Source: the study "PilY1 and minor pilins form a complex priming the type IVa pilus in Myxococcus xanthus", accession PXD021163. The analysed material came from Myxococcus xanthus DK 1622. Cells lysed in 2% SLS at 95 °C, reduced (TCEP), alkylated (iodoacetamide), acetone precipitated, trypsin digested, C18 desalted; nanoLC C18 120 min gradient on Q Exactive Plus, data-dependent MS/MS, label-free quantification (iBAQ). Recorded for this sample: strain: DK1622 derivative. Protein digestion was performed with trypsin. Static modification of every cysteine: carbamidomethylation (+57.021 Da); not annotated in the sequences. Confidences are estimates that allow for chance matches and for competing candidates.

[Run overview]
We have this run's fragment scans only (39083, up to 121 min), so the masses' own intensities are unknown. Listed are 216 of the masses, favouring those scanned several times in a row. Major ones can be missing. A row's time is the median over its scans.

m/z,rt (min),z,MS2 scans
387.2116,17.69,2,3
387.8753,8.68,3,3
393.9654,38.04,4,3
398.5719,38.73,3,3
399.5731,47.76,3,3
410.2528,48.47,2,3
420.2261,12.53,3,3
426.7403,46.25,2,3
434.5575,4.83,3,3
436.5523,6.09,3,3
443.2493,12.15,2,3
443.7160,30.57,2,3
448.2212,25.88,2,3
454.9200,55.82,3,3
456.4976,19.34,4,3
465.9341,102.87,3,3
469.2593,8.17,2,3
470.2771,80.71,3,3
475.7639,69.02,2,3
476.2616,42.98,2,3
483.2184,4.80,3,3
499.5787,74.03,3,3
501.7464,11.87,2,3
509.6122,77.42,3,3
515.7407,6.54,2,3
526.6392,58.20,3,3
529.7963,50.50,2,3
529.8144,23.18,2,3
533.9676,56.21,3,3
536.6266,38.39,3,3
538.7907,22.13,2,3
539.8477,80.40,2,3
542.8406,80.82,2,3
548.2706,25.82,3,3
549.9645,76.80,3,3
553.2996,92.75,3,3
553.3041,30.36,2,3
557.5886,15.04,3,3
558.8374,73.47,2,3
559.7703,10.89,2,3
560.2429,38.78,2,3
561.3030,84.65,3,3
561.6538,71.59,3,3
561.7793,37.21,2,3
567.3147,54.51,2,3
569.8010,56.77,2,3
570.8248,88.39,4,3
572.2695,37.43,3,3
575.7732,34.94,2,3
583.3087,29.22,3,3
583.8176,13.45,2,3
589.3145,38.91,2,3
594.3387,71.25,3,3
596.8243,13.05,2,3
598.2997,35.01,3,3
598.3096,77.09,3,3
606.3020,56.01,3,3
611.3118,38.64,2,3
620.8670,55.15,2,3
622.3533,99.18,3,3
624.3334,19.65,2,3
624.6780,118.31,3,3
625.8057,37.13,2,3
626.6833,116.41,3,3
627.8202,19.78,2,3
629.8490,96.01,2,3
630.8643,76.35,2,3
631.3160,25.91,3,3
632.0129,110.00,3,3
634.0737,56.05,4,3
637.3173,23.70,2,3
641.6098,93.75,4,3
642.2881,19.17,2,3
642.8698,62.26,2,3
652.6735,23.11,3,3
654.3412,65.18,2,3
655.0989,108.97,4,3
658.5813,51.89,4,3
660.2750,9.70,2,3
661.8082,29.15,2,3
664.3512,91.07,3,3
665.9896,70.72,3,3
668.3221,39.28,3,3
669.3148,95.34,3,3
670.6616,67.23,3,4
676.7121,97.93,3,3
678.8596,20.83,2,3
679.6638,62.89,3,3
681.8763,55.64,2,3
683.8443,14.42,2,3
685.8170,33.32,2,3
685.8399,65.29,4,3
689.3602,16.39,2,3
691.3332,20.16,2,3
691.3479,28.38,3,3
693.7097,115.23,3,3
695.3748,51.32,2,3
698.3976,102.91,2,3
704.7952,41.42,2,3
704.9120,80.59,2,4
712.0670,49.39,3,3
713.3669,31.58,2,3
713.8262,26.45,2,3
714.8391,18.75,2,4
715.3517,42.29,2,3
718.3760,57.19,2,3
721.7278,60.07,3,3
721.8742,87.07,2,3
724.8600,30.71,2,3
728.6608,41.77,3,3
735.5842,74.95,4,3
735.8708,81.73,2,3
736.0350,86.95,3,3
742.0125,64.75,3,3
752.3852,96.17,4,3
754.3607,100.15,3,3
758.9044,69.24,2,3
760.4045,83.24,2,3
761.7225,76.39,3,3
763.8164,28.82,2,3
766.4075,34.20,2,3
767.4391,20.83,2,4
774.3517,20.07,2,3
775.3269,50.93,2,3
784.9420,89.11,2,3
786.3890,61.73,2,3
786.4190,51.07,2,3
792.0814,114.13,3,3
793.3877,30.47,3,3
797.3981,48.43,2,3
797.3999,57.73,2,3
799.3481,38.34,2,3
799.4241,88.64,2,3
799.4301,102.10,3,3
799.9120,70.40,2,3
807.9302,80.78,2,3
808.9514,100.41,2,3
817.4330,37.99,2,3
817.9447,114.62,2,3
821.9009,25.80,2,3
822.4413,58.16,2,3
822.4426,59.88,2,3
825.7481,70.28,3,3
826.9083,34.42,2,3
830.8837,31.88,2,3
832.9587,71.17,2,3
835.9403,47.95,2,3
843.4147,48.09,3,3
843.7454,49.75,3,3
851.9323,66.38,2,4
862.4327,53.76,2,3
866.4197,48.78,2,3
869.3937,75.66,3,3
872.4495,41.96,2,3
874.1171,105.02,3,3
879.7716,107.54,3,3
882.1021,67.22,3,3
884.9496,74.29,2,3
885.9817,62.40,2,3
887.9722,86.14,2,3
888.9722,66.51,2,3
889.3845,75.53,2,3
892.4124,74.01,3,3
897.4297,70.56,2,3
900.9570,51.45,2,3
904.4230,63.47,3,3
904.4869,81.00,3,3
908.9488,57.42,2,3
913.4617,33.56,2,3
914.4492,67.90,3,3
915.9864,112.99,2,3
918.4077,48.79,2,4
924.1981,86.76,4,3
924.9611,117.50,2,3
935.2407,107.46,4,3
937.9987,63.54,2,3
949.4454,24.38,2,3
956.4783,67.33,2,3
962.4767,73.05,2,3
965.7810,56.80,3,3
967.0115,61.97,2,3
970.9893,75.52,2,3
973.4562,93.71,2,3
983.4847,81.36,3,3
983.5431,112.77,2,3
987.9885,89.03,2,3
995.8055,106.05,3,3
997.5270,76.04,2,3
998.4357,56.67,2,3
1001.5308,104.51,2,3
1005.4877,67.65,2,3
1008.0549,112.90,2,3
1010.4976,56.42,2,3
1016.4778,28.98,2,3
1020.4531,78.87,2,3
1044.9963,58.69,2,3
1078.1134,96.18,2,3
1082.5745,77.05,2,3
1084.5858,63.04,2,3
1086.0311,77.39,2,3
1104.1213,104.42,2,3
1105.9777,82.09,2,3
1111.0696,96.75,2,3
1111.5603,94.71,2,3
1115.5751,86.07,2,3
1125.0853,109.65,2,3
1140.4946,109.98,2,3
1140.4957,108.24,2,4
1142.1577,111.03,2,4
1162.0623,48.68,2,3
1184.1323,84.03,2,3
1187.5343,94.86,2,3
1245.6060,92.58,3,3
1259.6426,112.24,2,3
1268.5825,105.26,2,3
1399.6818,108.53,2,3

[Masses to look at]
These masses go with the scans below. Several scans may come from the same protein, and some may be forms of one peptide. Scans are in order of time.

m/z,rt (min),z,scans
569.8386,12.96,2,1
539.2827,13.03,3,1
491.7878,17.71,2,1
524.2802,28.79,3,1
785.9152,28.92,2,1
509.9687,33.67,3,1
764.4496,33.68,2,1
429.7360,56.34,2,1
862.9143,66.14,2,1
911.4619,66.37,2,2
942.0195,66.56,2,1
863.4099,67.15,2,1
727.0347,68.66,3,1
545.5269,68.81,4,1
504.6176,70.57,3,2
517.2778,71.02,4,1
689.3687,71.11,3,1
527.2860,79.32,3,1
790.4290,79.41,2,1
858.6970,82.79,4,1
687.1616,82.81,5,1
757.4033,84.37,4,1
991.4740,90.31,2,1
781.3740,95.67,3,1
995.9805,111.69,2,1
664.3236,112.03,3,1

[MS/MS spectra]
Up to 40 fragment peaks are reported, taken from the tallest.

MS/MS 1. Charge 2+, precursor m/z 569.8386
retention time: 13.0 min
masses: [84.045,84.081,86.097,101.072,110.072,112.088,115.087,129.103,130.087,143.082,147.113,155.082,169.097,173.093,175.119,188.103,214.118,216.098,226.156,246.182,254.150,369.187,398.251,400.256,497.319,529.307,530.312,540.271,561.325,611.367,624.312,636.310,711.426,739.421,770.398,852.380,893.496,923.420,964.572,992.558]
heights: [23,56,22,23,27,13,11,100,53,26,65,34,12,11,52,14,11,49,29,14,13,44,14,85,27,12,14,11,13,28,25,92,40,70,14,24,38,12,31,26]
Assigned peaks: 147.113 = y1, 246.182 = y2, 400.256 = y4, 398.251 = b3, 497.319 = b4, 611.367 = b5, 739.421 = b6, 893.496 = b8, 992.558 = b9, 129.103 = y1-H2O, 130.087 = y1-NH3, 711.426 = a6, 964.572 = a9, 561.325 = precursor-NH3++, 254.150 = int(PGV), 84.045 = immonium Q-NH3, 84.081 = immonium K-NH3, 86.097 = immonium L/I, 101.072 = immonium Q, 112.088 = immonium R-NH3
Match: RQIVNQPGVK - 99%
From: Uncharacterized protein (MXAN_2674, Q1D8Y2)

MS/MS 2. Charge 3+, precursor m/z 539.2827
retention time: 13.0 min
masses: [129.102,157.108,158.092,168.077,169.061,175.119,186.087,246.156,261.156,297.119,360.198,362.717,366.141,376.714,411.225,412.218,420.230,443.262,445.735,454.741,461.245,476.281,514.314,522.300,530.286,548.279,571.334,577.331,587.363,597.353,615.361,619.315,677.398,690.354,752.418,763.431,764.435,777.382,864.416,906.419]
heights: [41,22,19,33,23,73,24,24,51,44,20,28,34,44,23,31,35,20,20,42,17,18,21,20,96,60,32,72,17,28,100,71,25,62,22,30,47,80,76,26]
Assigned peaks: 175.119 = y1, 360.198 = y3, 461.245 = y4, 548.279 = y5, 619.315 = y6, 690.354 = y7, 777.382 = y8, 864.416 = y9, 514.314 = b4, 615.361 = b5, 752.418 = b6, 376.714 = b6++, 420.230 = b7++, 157.108 = y1-H2O, 158.092 = y1-NH3, 597.353 = b5-H2O, 411.225 = b7-H2O++, 454.741 = b8-H2O++, 587.363 = a5, 186.087 = int(GQ)
Match: RPFLTHSSAASTGQR - 99%
From: Lipoprotein (MXAN_5308, Q1D1L4)

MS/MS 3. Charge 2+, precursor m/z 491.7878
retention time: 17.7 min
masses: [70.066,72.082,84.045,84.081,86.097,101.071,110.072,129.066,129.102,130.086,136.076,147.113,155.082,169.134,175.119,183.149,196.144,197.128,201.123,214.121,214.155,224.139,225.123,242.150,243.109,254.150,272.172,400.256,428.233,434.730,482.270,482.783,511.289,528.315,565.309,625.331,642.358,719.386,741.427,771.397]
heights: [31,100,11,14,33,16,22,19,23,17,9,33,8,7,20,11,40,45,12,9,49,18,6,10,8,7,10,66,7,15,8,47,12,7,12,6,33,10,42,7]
Against scan 1, the neutral mass is about 156.10 Da lighter. The peaks in common include scan 1's y1 and y4. Shifted by that mass: that scan's b3 to 242.150 (b2 here).
Assigned peaks: 147.113 = y1, 400.256 = y4, 528.315 = y5, 642.358 = y6, 741.427 = y7, 242.150 = b2, 129.102 = y1-H2O, 130.086 = y1-NH3, 511.289 = y5-NH3, 625.331 = y6-NH3, 224.139 = b2-H2O, 225.123 = b2-NH3, 565.309 = b5-H2O, 719.386 = b7-H2O, 101.071 = a1, 214.155 = a2, 482.783 = precursor-H2O++, 155.082 = int(PG), 243.109 = int(NQ), 254.150 = int(PGV), 70.066 = immonium P, 72.082 = immonium V, 84.045 = immonium Q-NH3, 84.081 = immonium K-NH3, 86.097 = immonium L/I
Match: QIVNQPGVK - 99%
From: Uncharacterized protein (MXAN_2674, Q1D8Y2)

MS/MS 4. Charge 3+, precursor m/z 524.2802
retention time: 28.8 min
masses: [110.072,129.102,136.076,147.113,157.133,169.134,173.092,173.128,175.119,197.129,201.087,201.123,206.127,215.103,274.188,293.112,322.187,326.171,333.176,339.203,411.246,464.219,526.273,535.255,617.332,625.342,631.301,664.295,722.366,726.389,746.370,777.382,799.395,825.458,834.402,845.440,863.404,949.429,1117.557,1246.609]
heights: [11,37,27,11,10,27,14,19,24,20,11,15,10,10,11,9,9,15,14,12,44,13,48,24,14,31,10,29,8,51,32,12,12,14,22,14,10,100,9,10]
Assigned peaks: 175.119 = y1, 274.188 = y2, 411.246 = y3, 206.127 = y3++, 526.273 = y4, 625.342 = y5, 726.389 = y6, 825.458 = y7, 1117.557 = y9, 1246.609 = y10, 617.332 = b5, 746.370 = b6, 845.440 = b7, 169.134 = int(PV-CO), 173.128 = int(VT-CO), 197.129 = int(PV), 201.123 = int(VT), 215.103 = int(VD), 293.112 = int(EY), 326.171 = int(PVE), 110.072 = immonium H, 136.076 = immonium Y
Match: KPVEYEVTVDHVR - 99%
From: Oxidoreductase, NAD-dependent (MXAN_6016, Q1CZM2)

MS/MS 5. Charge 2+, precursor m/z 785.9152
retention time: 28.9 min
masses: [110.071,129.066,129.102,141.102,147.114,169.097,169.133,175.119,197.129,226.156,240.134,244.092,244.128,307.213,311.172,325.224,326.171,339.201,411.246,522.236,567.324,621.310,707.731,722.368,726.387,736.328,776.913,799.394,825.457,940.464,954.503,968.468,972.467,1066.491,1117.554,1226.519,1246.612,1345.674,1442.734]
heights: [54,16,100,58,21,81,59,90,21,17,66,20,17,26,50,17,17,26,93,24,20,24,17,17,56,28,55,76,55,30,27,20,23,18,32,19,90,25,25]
Same neutral mass as scan 4, at another charge and at about the same time. The peaks in common include that scan's y1, y3, y6, y7, y9 and y10.
Assigned peaks: 175.119 = y1, 411.246 = y3, 726.387 = y6, 825.457 = y7, 954.503 = y8, 1117.554 = y9, 1246.612 = y10, 1345.674 = y11, 1442.734 = y12, 226.156 = b2, 325.224 = b3, 307.213 = b3-H2O, 776.913 = precursor-H2O++, 169.133 = int(PV-CO), 197.129 = int(PV), 326.171 = int(PVE), 110.071 = immonium H
Match: KPVEYEVTVDHVR - 99%
From: Oxidoreductase, NAD-dependent (MXAN_6016, Q1CZM2)

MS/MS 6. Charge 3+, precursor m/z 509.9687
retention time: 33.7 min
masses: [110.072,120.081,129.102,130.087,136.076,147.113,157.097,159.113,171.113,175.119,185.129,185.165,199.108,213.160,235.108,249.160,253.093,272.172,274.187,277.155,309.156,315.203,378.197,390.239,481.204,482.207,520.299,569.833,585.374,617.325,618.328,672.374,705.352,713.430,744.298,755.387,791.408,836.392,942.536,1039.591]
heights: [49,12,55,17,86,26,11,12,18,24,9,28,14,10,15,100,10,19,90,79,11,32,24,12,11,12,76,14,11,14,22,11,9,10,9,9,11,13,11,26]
Assigned peaks: 147.113 = y1, 315.203 = y3, 585.374 = y6, 713.430 = y7, 942.536 = y9, 1039.591 = y10, 520.299 = y10++, 569.833 = y11++, 277.155 = b2, 390.239 = b3, 129.102 = y1-H2O, 130.087 = y1-NH3, 249.160 = a2, 171.113 = int(PT-CO), 185.165 = int(IV-CO), 199.108 = int(PT), 213.160 = int(IV), 136.076 = immonium Y
Match: IYIVPTQQAAKPAK - 99%
From: Uncharacterized protein (MXAN_2674, Q1D8Y2)

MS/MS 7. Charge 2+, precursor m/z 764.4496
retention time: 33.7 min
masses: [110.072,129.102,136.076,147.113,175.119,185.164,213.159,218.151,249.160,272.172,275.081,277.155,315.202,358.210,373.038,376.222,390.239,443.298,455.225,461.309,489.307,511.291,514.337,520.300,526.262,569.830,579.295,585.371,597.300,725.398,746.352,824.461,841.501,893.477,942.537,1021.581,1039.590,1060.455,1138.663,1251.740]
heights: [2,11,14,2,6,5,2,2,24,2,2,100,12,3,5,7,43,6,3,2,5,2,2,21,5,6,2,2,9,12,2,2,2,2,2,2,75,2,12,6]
Same neutral mass as scan 6, at another charge and at about the same time. Shared peaks include scan 6's b3, y1, y3, y6, y9, y10, y10++ and y11++.
Assigned peaks: 147.113 = y1, 218.151 = y2, 315.202 = y3, 443.298 = y4, 514.337 = y5, 585.371 = y6, 942.537 = y9, 1039.590 = y10, 520.300 = y10++, 1138.663 = y11, 569.830 = y11++, 1251.740 = y12, 277.155 = b2, 390.239 = b3, 489.307 = b4, 129.102 = y1-H2O, 824.461 = y8-NH3, 1021.581 = y10-H2O, 511.291 = y10-H2O++, 249.160 = a2, 461.309 = a4, 185.164 = int(IV-CO), 213.159 = int(IV), 376.222 = int(YIV), 455.225 = int(PTQQ), 526.262 = int(PTQQA), 597.300 = int(PTQQAA), 136.076 = immonium Y
Match: IYIVPTQQAAKPAK - 99%
From: Uncharacterized protein (MXAN_2674, Q1D8Y2)

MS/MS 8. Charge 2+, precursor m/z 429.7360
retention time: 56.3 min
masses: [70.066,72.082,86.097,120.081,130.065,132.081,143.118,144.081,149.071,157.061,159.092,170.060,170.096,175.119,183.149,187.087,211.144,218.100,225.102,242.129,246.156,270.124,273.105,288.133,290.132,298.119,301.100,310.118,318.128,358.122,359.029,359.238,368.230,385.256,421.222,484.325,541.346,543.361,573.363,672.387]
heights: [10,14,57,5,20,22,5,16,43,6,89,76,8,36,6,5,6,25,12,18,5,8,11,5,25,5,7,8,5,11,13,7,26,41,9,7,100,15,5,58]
Assigned peaks: 175.119 = y1, 385.256 = y3, 484.325 = y4, 541.346 = y5, 672.387 = y6, 318.128 = b2, 368.230 = y3-NH3, 290.132 = a2, 421.222 = precursor-NH3++, 183.149 = int(PI-CO), 211.144 = int(PI), 70.066 = immonium P, 72.082 = immonium V, 86.097 = immonium L/I, 159.092 = immonium W
Match: WMGVPIR - 99%
From: Cephalosporin hydroxylase family protein (MXAN_4416, Q1D436)

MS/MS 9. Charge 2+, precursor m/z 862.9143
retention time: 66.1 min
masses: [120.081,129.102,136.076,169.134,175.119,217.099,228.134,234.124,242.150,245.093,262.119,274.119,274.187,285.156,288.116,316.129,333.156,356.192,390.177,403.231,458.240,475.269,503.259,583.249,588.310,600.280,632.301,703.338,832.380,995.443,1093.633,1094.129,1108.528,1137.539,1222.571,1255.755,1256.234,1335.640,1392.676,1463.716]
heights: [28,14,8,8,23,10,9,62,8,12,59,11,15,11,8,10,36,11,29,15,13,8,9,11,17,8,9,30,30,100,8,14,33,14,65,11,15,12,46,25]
Assigned peaks: 175.119 = y1, 274.187 = y2, 403.231 = y3, 632.301 = y5, 703.338 = y6, 832.380 = y7, 995.443 = y8, 1108.528 = y9, 1222.571 = y10, 1392.676 = y12, 1463.716 = y13, 262.119 = b2, 333.156 = b3, 390.177 = b4, 503.259 = b5, 245.093 = b2-NH3, 316.129 = b3-NH3, 600.280 = b6-NH3, 234.124 = a2, 475.269 = a5, 228.134 = int(LN), 242.150 = int(AGL), 285.156 = int(GLN), 356.192 = int(AGLN), 120.081 = immonium F, 136.076 = immonium Y
Match: NFAGLNIYEANDEVR - 99%
From: Uncharacterized protein (MXAN_2674, Q1D8Y2)

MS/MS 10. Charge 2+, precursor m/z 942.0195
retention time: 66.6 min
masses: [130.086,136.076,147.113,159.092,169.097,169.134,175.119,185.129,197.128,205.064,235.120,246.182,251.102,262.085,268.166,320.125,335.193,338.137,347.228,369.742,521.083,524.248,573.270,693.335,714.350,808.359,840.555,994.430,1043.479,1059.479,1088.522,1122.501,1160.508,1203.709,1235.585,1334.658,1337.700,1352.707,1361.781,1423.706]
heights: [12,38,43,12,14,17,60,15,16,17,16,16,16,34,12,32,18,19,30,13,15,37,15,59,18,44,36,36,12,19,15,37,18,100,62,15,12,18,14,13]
Assigned peaks: 147.113 = y1, 246.182 = y2, 347.228 = y3, 840.555 = y8, 1203.709 = y11, 1361.781 = y13, 251.102 = b2, 338.137 = b3, 1043.479 = b10, 1352.707 = b13, 1423.706 = b14, 130.086 = y1-NH3, 320.125 = b3-H2O, 1122.501 = b11-H2O, 1235.585 = b12-H2O, 1334.658 = b13-H2O, 169.097 = int(AP), 185.129 = int(LA), 235.120 = int(PH), 136.076 = immonium Y
Match: SYSLASAPHEPLVAITVK - 99%
From: Oxidoreductase, NAD-dependent (MXAN_6016, Q1CZM2)

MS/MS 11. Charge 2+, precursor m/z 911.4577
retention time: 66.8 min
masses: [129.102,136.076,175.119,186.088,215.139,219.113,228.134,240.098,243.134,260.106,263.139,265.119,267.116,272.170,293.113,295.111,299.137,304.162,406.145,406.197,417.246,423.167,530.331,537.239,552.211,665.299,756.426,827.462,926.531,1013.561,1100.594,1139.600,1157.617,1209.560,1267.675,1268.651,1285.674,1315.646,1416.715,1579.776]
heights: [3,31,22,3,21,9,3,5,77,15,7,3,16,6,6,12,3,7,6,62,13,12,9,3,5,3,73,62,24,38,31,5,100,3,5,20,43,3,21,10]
Assigned peaks: 175.119 = y1, 304.162 = y2, 417.246 = y3, 530.331 = y4, 756.426 = y6, 827.462 = y7, 926.531 = y8, 1013.561 = y9, 1100.594 = y10, 1157.617 = y11, 1285.674 = y12, 1416.715 = y13, 1579.776 = y14, 243.134 = b2, 406.197 = b3, 537.239 = b4, 665.299 = b5, 1139.600 = y11-H2O, 1267.675 = y12-H2O, 1268.651 = y12-NH3, 215.139 = a2, 186.088 = int(QG), 260.106 = int(MQ), 265.119 = int(EY-CO), 267.116 = int(YM-CO), 293.113 = int(EY), 295.111 = int(YM), 423.167 = int(YMQ), 552.211 = int(EYMQ), 136.076 = immonium Y
Match: IEYMQGSSVAPEILER - 99%
From: Cephalosporin hydroxylase family protein (MXAN_4416, Q1D436)

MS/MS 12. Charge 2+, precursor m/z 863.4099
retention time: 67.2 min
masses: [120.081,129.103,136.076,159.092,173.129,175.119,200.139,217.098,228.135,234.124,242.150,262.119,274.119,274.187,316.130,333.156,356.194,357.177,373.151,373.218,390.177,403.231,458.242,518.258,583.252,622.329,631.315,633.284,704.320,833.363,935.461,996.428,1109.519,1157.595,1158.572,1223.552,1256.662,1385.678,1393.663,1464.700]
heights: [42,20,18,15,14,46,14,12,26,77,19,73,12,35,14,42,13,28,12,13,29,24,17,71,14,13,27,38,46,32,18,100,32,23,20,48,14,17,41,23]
Relative to scan 9, this peptide measures about 0.99 Da heavier. The peaks in common include that scan's b2, b3, b4, y1, y2 and y3. Moved by the same mass: scan 9's y5 to 633.284, y6 to 704.320, y7 to 833.363, y8 to 996.428, y9 to 1109.519.
Assigned peaks: 175.119 = y1, 274.187 = y2, 403.231 = y3, 518.258 = y4, 633.284 = y5, 704.320 = y6, 833.363 = y7, 996.428 = y8, 1109.519 = y9, 1223.552 = y10, 1393.663 = y12, 1464.700 = y13, 262.119 = b2, 333.156 = b3, 390.177 = b4, 316.130 = b3-NH3, 373.151 = b4-NH3, 234.124 = a2, 200.139 = int(LN-CO), 228.135 = int(LN), 242.150 = int(AGL), 356.194 = int(AGLN), 120.081 = immonium F, 136.076 = immonium Y
Match: NFAGLNIYEAN(deam)DEVR - 99%
From: Uncharacterized protein (MXAN_2674, Q1D8Y2)

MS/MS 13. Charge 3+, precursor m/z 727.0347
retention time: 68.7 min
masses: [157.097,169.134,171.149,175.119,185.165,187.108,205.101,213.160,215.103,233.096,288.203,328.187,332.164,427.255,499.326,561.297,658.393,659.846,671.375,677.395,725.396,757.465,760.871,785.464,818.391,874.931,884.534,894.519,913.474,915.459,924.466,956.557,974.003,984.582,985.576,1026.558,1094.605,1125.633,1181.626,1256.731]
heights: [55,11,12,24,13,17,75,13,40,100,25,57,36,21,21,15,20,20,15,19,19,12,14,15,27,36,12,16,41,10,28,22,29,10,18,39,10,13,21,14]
Assigned peaks: 175.119 = y1, 288.203 = y2, 658.393 = y5, 757.465 = y6, 894.519 = y7, 1094.605 = y9, 1181.626 = y10, 659.846 = y11++, 760.871 = y13++, 818.391 = y14++, 874.931 = y15++, 924.466 = y16++, 974.003 = y17++, 233.096 = b2, 332.164 = b3, 915.459 = y16-H2O++, 205.101 = a2, 185.165 = int(VL-CO), 213.160 = int(VL), 328.187 = int(VLD), 427.255 = int(VVLD)
Match: TMVVLDSDHSAEHVLQELR - 99%
From: Cephalosporin hydroxylase family protein (MXAN_4416, Q1D436)

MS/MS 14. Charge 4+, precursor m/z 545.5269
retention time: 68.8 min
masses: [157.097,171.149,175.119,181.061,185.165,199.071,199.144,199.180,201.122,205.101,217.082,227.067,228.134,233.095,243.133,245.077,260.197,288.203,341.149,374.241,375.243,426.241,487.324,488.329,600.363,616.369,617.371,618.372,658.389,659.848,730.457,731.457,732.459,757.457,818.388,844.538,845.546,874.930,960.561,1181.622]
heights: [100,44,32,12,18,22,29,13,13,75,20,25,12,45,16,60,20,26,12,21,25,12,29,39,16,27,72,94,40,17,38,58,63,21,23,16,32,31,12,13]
The same neutral mass as scan 13, at another charge and at about the same time. Shared peaks include scan 13's y1, y2, y5, y6, y10, y11++, y14++ and y15++.
Assigned peaks: 175.119 = y1, 288.203 = y2, 658.389 = y5, 757.457 = y6, 1181.622 = y10, 659.848 = y11++, 818.388 = y14++, 874.930 = y15++, 233.095 = b2, 205.101 = a2
Match: TMVVLDSDHSAEHVLQELR - 99%
From: Cephalosporin hydroxylase family protein (MXAN_4416, Q1D436)

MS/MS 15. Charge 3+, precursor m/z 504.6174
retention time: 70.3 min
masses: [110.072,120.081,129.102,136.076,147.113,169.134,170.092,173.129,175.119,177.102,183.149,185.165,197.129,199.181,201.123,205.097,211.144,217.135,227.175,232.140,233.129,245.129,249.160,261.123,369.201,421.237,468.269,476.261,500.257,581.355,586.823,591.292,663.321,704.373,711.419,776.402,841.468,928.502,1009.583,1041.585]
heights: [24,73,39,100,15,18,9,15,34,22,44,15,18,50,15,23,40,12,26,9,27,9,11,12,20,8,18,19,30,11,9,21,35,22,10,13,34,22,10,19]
Assigned peaks: 175.119 = y1, 232.140 = y2, 369.201 = y3, 468.269 = y4, 581.355 = y5, 841.468 = y7, 421.237 = y7++, 928.502 = y8, 1041.585 = y9, 261.123 = b2, 233.129 = a2, 110.072 = immonium H, 136.076 = immonium Y
Match: YPPLLSPYLVHGR - 99%
From: Oxidoreductase, NAD-dependent (MXAN_6016, Q1CZM2)

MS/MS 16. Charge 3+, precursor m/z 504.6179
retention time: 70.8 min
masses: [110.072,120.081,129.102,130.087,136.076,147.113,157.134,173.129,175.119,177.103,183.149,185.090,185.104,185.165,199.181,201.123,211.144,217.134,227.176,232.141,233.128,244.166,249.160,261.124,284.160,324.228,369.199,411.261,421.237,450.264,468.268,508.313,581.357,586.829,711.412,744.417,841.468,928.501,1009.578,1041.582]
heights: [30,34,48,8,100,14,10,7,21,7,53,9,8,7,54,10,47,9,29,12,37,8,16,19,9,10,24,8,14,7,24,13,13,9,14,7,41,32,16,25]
The same precursor as scan 15. The peaks in common include scan 15's y2, y3, y4, y5, y7, y7++, y8 and y9.
Assigned peaks: 175.119 = y1, 232.141 = y2, 369.199 = y3, 185.104 = y3++, 468.268 = y4, 581.357 = y5, 744.417 = y6, 841.468 = y7, 421.237 = y7++, 928.501 = y8, 1041.582 = y9, 450.264 = y12+++, 261.124 = b2, 233.128 = a2, 173.129 = int(LS-CO), 183.149 = int(PL-CO), 199.181 = int(LL-CO), 201.123 = int(LS), 211.144 = int(PL), 227.176 = int(LL), 324.228 = int(PLL), 411.261 = int(PLLS), 508.313 = int(PPLLS), 110.072 = immonium H, 136.076 = immonium Y
Match: YPPLLSPYLVHGR - 99%
From: Oxidoreductase, NAD-dependent (MXAN_6016, Q1CZM2)

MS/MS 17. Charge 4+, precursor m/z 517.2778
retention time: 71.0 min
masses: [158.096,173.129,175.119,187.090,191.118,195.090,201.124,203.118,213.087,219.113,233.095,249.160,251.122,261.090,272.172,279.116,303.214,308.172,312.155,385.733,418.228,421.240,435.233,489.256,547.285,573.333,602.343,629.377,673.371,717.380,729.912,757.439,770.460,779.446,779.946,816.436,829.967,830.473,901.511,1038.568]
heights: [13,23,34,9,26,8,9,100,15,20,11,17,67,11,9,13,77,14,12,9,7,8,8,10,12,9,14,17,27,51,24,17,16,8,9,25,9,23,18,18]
Assigned peaks: 175.119 = y1, 303.214 = y2, 547.285 = y4, 830.473 = y7, 901.511 = y8, 1038.568 = y9, 673.371 = y12++, 729.912 = y13++, 779.446 = y14++, 829.967 = y15++, 279.116 = b2, 251.122 = a2, 173.129 = int(TV-CO), 195.090 = int(GH), 201.124 = int(TV), 233.095 = int(ME-CO), 261.090 = int(ME), 308.172 = int(LGH), 779.946 = y14++ iso1
Match: FMETVLGHLHALGIEDKR - 99%
From: Oxidoreductase, NAD-dependent (MXAN_6016, Q1CZM2)

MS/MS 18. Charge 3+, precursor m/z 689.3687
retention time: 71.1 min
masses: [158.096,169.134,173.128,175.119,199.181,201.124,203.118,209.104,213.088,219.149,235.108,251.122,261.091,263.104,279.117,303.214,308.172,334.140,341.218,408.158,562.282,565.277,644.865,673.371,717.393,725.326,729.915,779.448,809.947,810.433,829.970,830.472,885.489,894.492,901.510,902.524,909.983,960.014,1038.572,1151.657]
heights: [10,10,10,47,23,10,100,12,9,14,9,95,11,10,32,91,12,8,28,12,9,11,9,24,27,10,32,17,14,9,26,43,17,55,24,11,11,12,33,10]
Same neutral mass as scan 17, at another charge and at about the same time. The peaks in common include scan 17's y2, y7, y8, y9, y12++, y13++, y14++ and y15++.
Assigned peaks: 175.119 = y1, 303.214 = y2, 717.393 = y6, 830.472 = y7, 901.510 = y8, 1038.572 = y9, 1151.657 = y10, 644.865 = y11++, 673.371 = y12++, 729.915 = y13++, 779.448 = y14++, 829.970 = y15++, 894.492 = y16++, 960.014 = y17++, 279.117 = b2, 408.158 = b3, 885.489 = y16-H2O++, 251.122 = a2, 173.128 = int(TV-CO), 201.124 = int(TV), 209.104 = int(HA), 261.091 = int(ME), 308.172 = int(LGH)
Match: FMETVLGHLHALGIEDKR - 99%
From: Oxidoreductase, NAD-dependent (MXAN_6016, Q1CZM2)

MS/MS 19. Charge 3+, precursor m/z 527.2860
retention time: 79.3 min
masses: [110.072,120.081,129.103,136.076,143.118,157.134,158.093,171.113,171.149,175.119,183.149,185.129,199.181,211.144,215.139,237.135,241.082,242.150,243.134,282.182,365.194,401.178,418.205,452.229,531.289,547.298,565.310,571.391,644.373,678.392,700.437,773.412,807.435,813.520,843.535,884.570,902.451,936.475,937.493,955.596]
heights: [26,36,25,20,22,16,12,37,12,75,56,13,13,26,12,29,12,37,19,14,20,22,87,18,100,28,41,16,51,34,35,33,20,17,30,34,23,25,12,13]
Assigned peaks: 175.119 = y1, 418.205 = y3, 531.289 = y4, 644.373 = y5, 773.412 = y6, 902.451 = y7, 237.135 = b2, 365.194 = b3, 452.229 = b4, 565.310 = b5, 678.392 = b6, 807.435 = b7, 936.475 = b8, 158.093 = y1-NH3, 401.178 = y3-NH3, 547.298 = b5-H2O, 215.139 = int(LE-CO), 242.150 = int(IQ), 243.134 = int(LE), 110.072 = immonium H
Match: VHQSLLEELIQDR - 99%
From: Oxidoreductase, NAD-dependent (MXAN_6016, Q1CZM2)

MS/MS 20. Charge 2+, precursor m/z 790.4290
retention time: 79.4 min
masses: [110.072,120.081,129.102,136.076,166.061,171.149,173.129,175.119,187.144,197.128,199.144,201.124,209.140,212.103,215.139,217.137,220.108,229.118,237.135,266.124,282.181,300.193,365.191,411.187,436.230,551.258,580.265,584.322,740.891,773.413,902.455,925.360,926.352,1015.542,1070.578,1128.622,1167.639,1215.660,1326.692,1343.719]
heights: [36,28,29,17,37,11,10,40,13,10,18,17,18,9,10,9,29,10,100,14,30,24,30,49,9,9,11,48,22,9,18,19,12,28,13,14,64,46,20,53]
The same neutral mass as scan 19, in a different charge state and at about the same time. The peaks in common include scan 19's b2, b3, y1, y6 and y7.
Assigned peaks: 175.119 = y1, 773.413 = y6, 902.455 = y7, 1015.542 = y8, 1128.622 = y9, 1215.660 = y10, 1343.719 = y11, 740.891 = y12++, 237.135 = b2, 365.191 = b3, 1326.692 = y11-NH3, 209.140 = a2, 173.129 = int(SL-CO), 201.124 = int(SL), 266.124 = int(HQ), 110.072 = immonium H
Match: VHQSLLEELIQDR - 99%
From: Oxidoreductase, NAD-dependent (MXAN_6016, Q1CZM2)

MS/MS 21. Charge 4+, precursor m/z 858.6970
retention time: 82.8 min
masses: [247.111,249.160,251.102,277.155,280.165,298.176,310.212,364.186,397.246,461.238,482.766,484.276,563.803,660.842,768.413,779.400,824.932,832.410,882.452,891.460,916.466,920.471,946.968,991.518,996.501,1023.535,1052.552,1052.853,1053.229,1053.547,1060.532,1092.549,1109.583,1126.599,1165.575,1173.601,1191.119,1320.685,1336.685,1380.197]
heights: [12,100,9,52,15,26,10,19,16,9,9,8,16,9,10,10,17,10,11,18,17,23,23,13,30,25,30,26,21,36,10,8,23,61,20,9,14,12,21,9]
Assigned peaks: 779.400 = y6, 916.466 = y7, 1126.599 = y9, 563.803 = y9++, 1320.685 = y11, 660.842 = y11++, 824.932 = y14++, 882.452 = y15++, 946.968 = y16++, 996.501 = y17++, 1109.583 = y19++, 1191.119 = y20++, 1336.685 = y23++, 891.460 = y23+++, 1380.197 = y24++, 920.471 = y24+++, 1023.535 = y27+++, 1052.552 = y28+++, 277.155 = b2, 364.186 = b3, 461.238 = b4, 249.160 = a2, 251.102 = int(YS), 280.165 = int(SPL-H2O), 298.176 = int(SPL), 310.212 = int(PLV), 397.246 = int(SPLV)
Match: LYSPLVSPGHYLIVEDTNIGHPLHTFQVER - 99%
From: Cephalosporin hydroxylase family protein (MXAN_4416, Q1D436)

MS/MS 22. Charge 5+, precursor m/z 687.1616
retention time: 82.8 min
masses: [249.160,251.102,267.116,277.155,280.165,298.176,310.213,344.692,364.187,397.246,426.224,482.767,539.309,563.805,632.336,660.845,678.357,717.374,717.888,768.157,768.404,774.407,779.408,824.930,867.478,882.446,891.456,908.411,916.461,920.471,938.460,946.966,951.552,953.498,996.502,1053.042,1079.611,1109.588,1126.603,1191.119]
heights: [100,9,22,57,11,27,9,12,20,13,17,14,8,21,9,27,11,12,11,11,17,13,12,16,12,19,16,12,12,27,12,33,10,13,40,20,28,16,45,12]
The same neutral mass as scan 21, in a different charge state and at about the same time. Shared peaks include that scan's y14++, y15++, y16++, y17++, y19++, y20++, y23+++ and y24+++.
Assigned peaks: 678.357 = y5, 779.408 = y6, 916.461 = y7, 1126.603 = y9, 563.805 = y9++, 632.336 = y10++, 660.845 = y11++, 774.407 = y13++, 824.930 = y14++, 882.446 = y15++, 946.966 = y16++, 996.502 = y17++, 1053.042 = y18++, 1109.588 = y19++, 1191.119 = y20++, 891.456 = y23+++, 920.471 = y24+++, 953.498 = y25+++, 277.155 = b2, 364.187 = b3, 938.460 = y16-NH3++, 249.160 = a2, 251.102 = int(YS), 280.165 = int(SPL-H2O), 298.176 = int(SPL), 310.213 = int(PLV), 397.246 = int(SPLV)
Match: LYSPLVSPGHYLIVEDTNIGHPLHTFQVER - 99%
From: Cephalosporin hydroxylase family protein (MXAN_4416, Q1D436)

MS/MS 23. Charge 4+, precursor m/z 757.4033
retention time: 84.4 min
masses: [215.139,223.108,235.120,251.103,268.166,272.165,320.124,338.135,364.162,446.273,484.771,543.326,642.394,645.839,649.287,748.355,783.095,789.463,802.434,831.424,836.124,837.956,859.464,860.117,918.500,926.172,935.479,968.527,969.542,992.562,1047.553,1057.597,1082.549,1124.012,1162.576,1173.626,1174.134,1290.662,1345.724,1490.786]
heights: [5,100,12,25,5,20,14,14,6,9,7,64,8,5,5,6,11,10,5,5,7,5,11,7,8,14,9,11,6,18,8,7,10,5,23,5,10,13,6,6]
Relative to scan 10, the neutral mass is about 1143.56 Da heavier. The peaks in common include that scan's b2 and b3. Shifted by that mass: that scan's y1 to 1290.662 (y11 here), y3 to 1490.786 (y13 here).
Assigned peaks: 446.273 = y4, 543.326 = y5, 272.165 = y5++, 642.394 = y6, 789.463 = y7, 918.500 = y8, 1047.553 = y9, 1162.576 = y10, 1290.662 = y11, 645.839 = y11++, 1490.786 = y13, 802.434 = y14++, 837.956 = y15++, 992.562 = y18++, 1174.134 = y21++, 783.095 = y21+++, 859.464 = y24+++, 926.172 = y26+++, 251.103 = b2, 338.135 = b3, 320.124 = b3-H2O, 223.108 = a2, 215.139 = int(IT), 235.120 = int(PH), 268.166 = int(PGL), 364.162 = int(PHE)
Match: SYSLASAPHEPLVAITVKDEEFVPGLTR - 99%
From: Oxidoreductase, NAD-dependent (MXAN_6016, Q1CZM2)

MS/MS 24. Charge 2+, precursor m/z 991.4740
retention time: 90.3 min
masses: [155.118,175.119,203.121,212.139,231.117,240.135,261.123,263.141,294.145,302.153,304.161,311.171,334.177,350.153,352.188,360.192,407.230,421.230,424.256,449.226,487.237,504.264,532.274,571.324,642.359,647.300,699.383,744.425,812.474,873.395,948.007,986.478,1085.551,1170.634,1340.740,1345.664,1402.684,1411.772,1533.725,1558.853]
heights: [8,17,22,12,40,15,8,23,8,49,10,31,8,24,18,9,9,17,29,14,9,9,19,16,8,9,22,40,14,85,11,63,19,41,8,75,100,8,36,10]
Assigned peaks: 175.119 = y1, 304.161 = y2, 532.274 = y4, 647.300 = y5, 873.395 = y7, 986.478 = y8, 1085.551 = y9, 1345.664 = y11, 1402.684 = y12, 1533.725 = y13, 231.117 = b2, 302.153 = b3, 449.226 = b4, 203.121 = a2, 421.230 = a4, 261.123 = int(PY), 263.141 = int(YV), 350.153 = int(MAF), 360.192 = int(PYV)
Match: VMAFMGPYVLPEDVEER - 99%
From: Oxidoreductase, NAD-dependent (MXAN_6016, Q1CZM2)

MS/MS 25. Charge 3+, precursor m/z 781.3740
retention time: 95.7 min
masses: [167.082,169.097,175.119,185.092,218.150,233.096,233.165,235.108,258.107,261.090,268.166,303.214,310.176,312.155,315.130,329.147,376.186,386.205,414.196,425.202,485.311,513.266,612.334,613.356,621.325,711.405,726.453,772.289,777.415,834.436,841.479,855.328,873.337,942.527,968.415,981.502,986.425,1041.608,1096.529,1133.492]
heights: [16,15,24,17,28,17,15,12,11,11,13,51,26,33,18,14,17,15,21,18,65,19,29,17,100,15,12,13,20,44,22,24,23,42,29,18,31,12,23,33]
Assigned peaks: 310.176 = y2, 425.202 = y3, 621.325 = y5, 777.415 = y7, 834.436 = y8, 981.502 = y9, 1096.529 = y10, 772.289 = b7, 873.337 = b8, 986.425 = b9, 1133.492 = b10, 855.328 = b8-H2O, 968.415 = b9-H2O, 312.155 = int(PVD), 376.186 = int(FLD)
Match: MDTHDTATLFLDFGGVPVDYK - 99%
From: Oxidoreductase, NAD-dependent (MXAN_6016, Q1CZM2)
Probably co-isolated: AGADVVVVLADECVTDLQPAVAK/3 at m/z 780.75, with 218.150 = y2, 315.130 = b4, 414.196 = b5, 485.311 = y5, 513.266 = b6, 612.334 = b7, 711.405 = b8, 726.453 = y7, 841.479 = y8, 942.527 = y9

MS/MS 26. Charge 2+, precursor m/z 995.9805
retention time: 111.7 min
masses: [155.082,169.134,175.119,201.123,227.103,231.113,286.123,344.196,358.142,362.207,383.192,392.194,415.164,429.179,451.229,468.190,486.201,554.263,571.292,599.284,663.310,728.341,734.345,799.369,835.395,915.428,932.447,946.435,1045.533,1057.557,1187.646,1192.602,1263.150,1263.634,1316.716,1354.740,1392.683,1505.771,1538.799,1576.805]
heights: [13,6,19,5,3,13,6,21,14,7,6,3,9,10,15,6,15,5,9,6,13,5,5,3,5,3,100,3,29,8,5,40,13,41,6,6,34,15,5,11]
Assigned peaks: 175.119 = y1, 451.229 = y3, 663.310 = y5, 734.345 = y6, 835.395 = y7, 932.447 = y8, 1045.533 = y9, 1192.602 = y10, 1263.634 = y11, 1392.683 = y12, 1505.771 = y13, 1576.805 = y14, 155.082 = b2, 286.123 = b3, 415.164 = b4, 486.201 = b5, 599.284 = b6, 799.369 = b8, 946.435 = b9, 915.428 = y8-NH3, 468.190 = b5-H2O, 571.292 = a6, 358.142 = int(PME), 429.179 = int(PMEA)
Match: GPMEAIEAFLPTAPDFER - 99%
From: Cephalosporin hydroxylase family protein (MXAN_4416, Q1D436)

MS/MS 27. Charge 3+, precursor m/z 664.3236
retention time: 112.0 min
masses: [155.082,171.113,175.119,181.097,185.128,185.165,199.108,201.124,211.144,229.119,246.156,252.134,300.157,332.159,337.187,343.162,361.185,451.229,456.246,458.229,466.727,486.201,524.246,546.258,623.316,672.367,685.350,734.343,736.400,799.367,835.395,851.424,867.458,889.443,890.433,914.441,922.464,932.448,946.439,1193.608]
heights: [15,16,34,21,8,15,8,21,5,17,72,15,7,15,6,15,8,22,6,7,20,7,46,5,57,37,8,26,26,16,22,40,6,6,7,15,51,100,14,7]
The same neutral mass as scan 26, in a different charge state and at about the same time. Shared peaks include scan 26's b5, b8, b9, y1, y3, y6, y7 and y8.
Assigned peaks: 175.119 = y1, 451.229 = y3, 332.159 = y5++, 734.343 = y6, 835.395 = y7, 932.448 = y8, 466.727 = y8++, 155.082 = b2, 486.201 = b5, 799.367 = b8, 946.439 = b9, 914.441 = y8-H2O, 623.316 = y11-H2O++, 171.113 = int(PT-CO), 181.097 = int(PT-H2O), 185.128 = int(AI), 199.108 = int(PT), 211.144 = int(LP)
Match: GPMEAIEAFLPTAPDFER - 99%
From: Cephalosporin hydroxylase family protein (MXAN_4416, Q1D436)

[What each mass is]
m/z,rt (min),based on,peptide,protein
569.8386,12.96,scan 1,RQIVNQPGVK,Uncharacterized protein (Q1D8Y2)
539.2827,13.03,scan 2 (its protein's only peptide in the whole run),RPFLTHSSAASTGQR,Lipoprotein (Q1D1L4) (rests on one peptide)
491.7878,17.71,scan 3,QIVNQPGVK,Uncharacterized protein (Q1D8Y2)
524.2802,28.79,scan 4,KPVEYEVTVDHVR,"Oxidoreductase, NAD-dependent (Q1CZM2)"
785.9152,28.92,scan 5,KPVEYEVTVDHVR,"Oxidoreductase, NAD-dependent (Q1CZM2)"
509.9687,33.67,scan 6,IYIVPTQQAAKPAK,Uncharacterized protein (Q1D8Y2)
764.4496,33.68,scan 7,IYIVPTQQAAKPAK,Uncharacterized protein (Q1D8Y2)
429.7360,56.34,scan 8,WMGVPIR,Cephalosporin hydroxylase family protein (Q1D436)
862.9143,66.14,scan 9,NFAGLNIYEANDEVR,Uncharacterized protein (Q1D8Y2)
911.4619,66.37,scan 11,IEYMQGSSVAPEILER,Cephalosporin hydroxylase family protein (Q1D436)
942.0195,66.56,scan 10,SYSLASAPHEPLVAITVK,"Oxidoreductase, NAD-dependent (Q1CZM2)"
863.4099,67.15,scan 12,NFAGLNIYEAN(deam)DEVR,Uncharacterized protein (Q1D8Y2)
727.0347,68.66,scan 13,TMVVLDSDHSAEHVLQELR,Cephalosporin hydroxylase family protein (Q1D436)
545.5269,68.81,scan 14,TMVVLDSDHSAEHVLQELR,Cephalosporin hydroxylase family protein (Q1D436)
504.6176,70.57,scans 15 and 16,YPPLLSPYLVHGR,"Oxidoreductase, NAD-dependent (Q1CZM2)"
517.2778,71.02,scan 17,FMETVLGHLHALGIEDKR,"Oxidoreductase, NAD-dependent (Q1CZM2)"
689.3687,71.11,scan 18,FMETVLGHLHALGIEDKR,"Oxidoreductase, NAD-dependent (Q1CZM2)"
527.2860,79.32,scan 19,VHQSLLEELIQDR,"Oxidoreductase, NAD-dependent (Q1CZM2)"
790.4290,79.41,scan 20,VHQSLLEELIQDR,"Oxidoreductase, NAD-dependent (Q1CZM2)"
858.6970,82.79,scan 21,LYSPLVSPGHYLIVEDTNIGHPLHTFQVER,Cephalosporin hydroxylase family protein (Q1D436)
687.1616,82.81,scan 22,LYSPLVSPGHYLIVEDTNIGHPLHTFQVER,Cephalosporin hydroxylase family protein (Q1D436)
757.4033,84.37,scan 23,SYSLASAPHEPLVAITVKDEEFVPGLTR,"Oxidoreductase, NAD-dependent (Q1CZM2)"
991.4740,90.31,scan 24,VMAFMGPYVLPEDVEER,"Oxidoreductase, NAD-dependent (Q1CZM2)"
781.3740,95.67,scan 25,MDTHDTATLFLDFGGVPVDYK,"Oxidoreductase, NAD-dependent (Q1CZM2)"
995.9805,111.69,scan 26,GPMEAIEAFLPTAPDFER,Cephalosporin hydroxylase family protein (Q1D436)
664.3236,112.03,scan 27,GPMEAIEAFLPTAPDFER,Cephalosporin hydroxylase family protein (Q1D436)

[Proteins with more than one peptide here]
- Scans 1, 3, 6, 7, 9 and 12: 4 peptides of Uncharacterized protein (MXAN_2674, Q1D8Y2). These scans cover residues 77-86 and 97-125 of its 135 residues.
- Scans 4, 5, 10, 15, 16, 17, 18, 19, 20, 23, 24 and 25: 8 peptides of Oxidoreductase, NAD-dependent (MXAN_6016, Q1CZM2). These scans cover residues 62-95, 129-169, 177-193, 278-290 and 321-338 of its 345 residues.
- Scans 8, 11, 13, 14, 21, 22, 26 and 27: 5 peptides of Cephalosporin hydroxylase family protein (MXAN_4416, Q1D436). These scans cover residues 28-34, 98-113 and 124-190 of its 211 residues.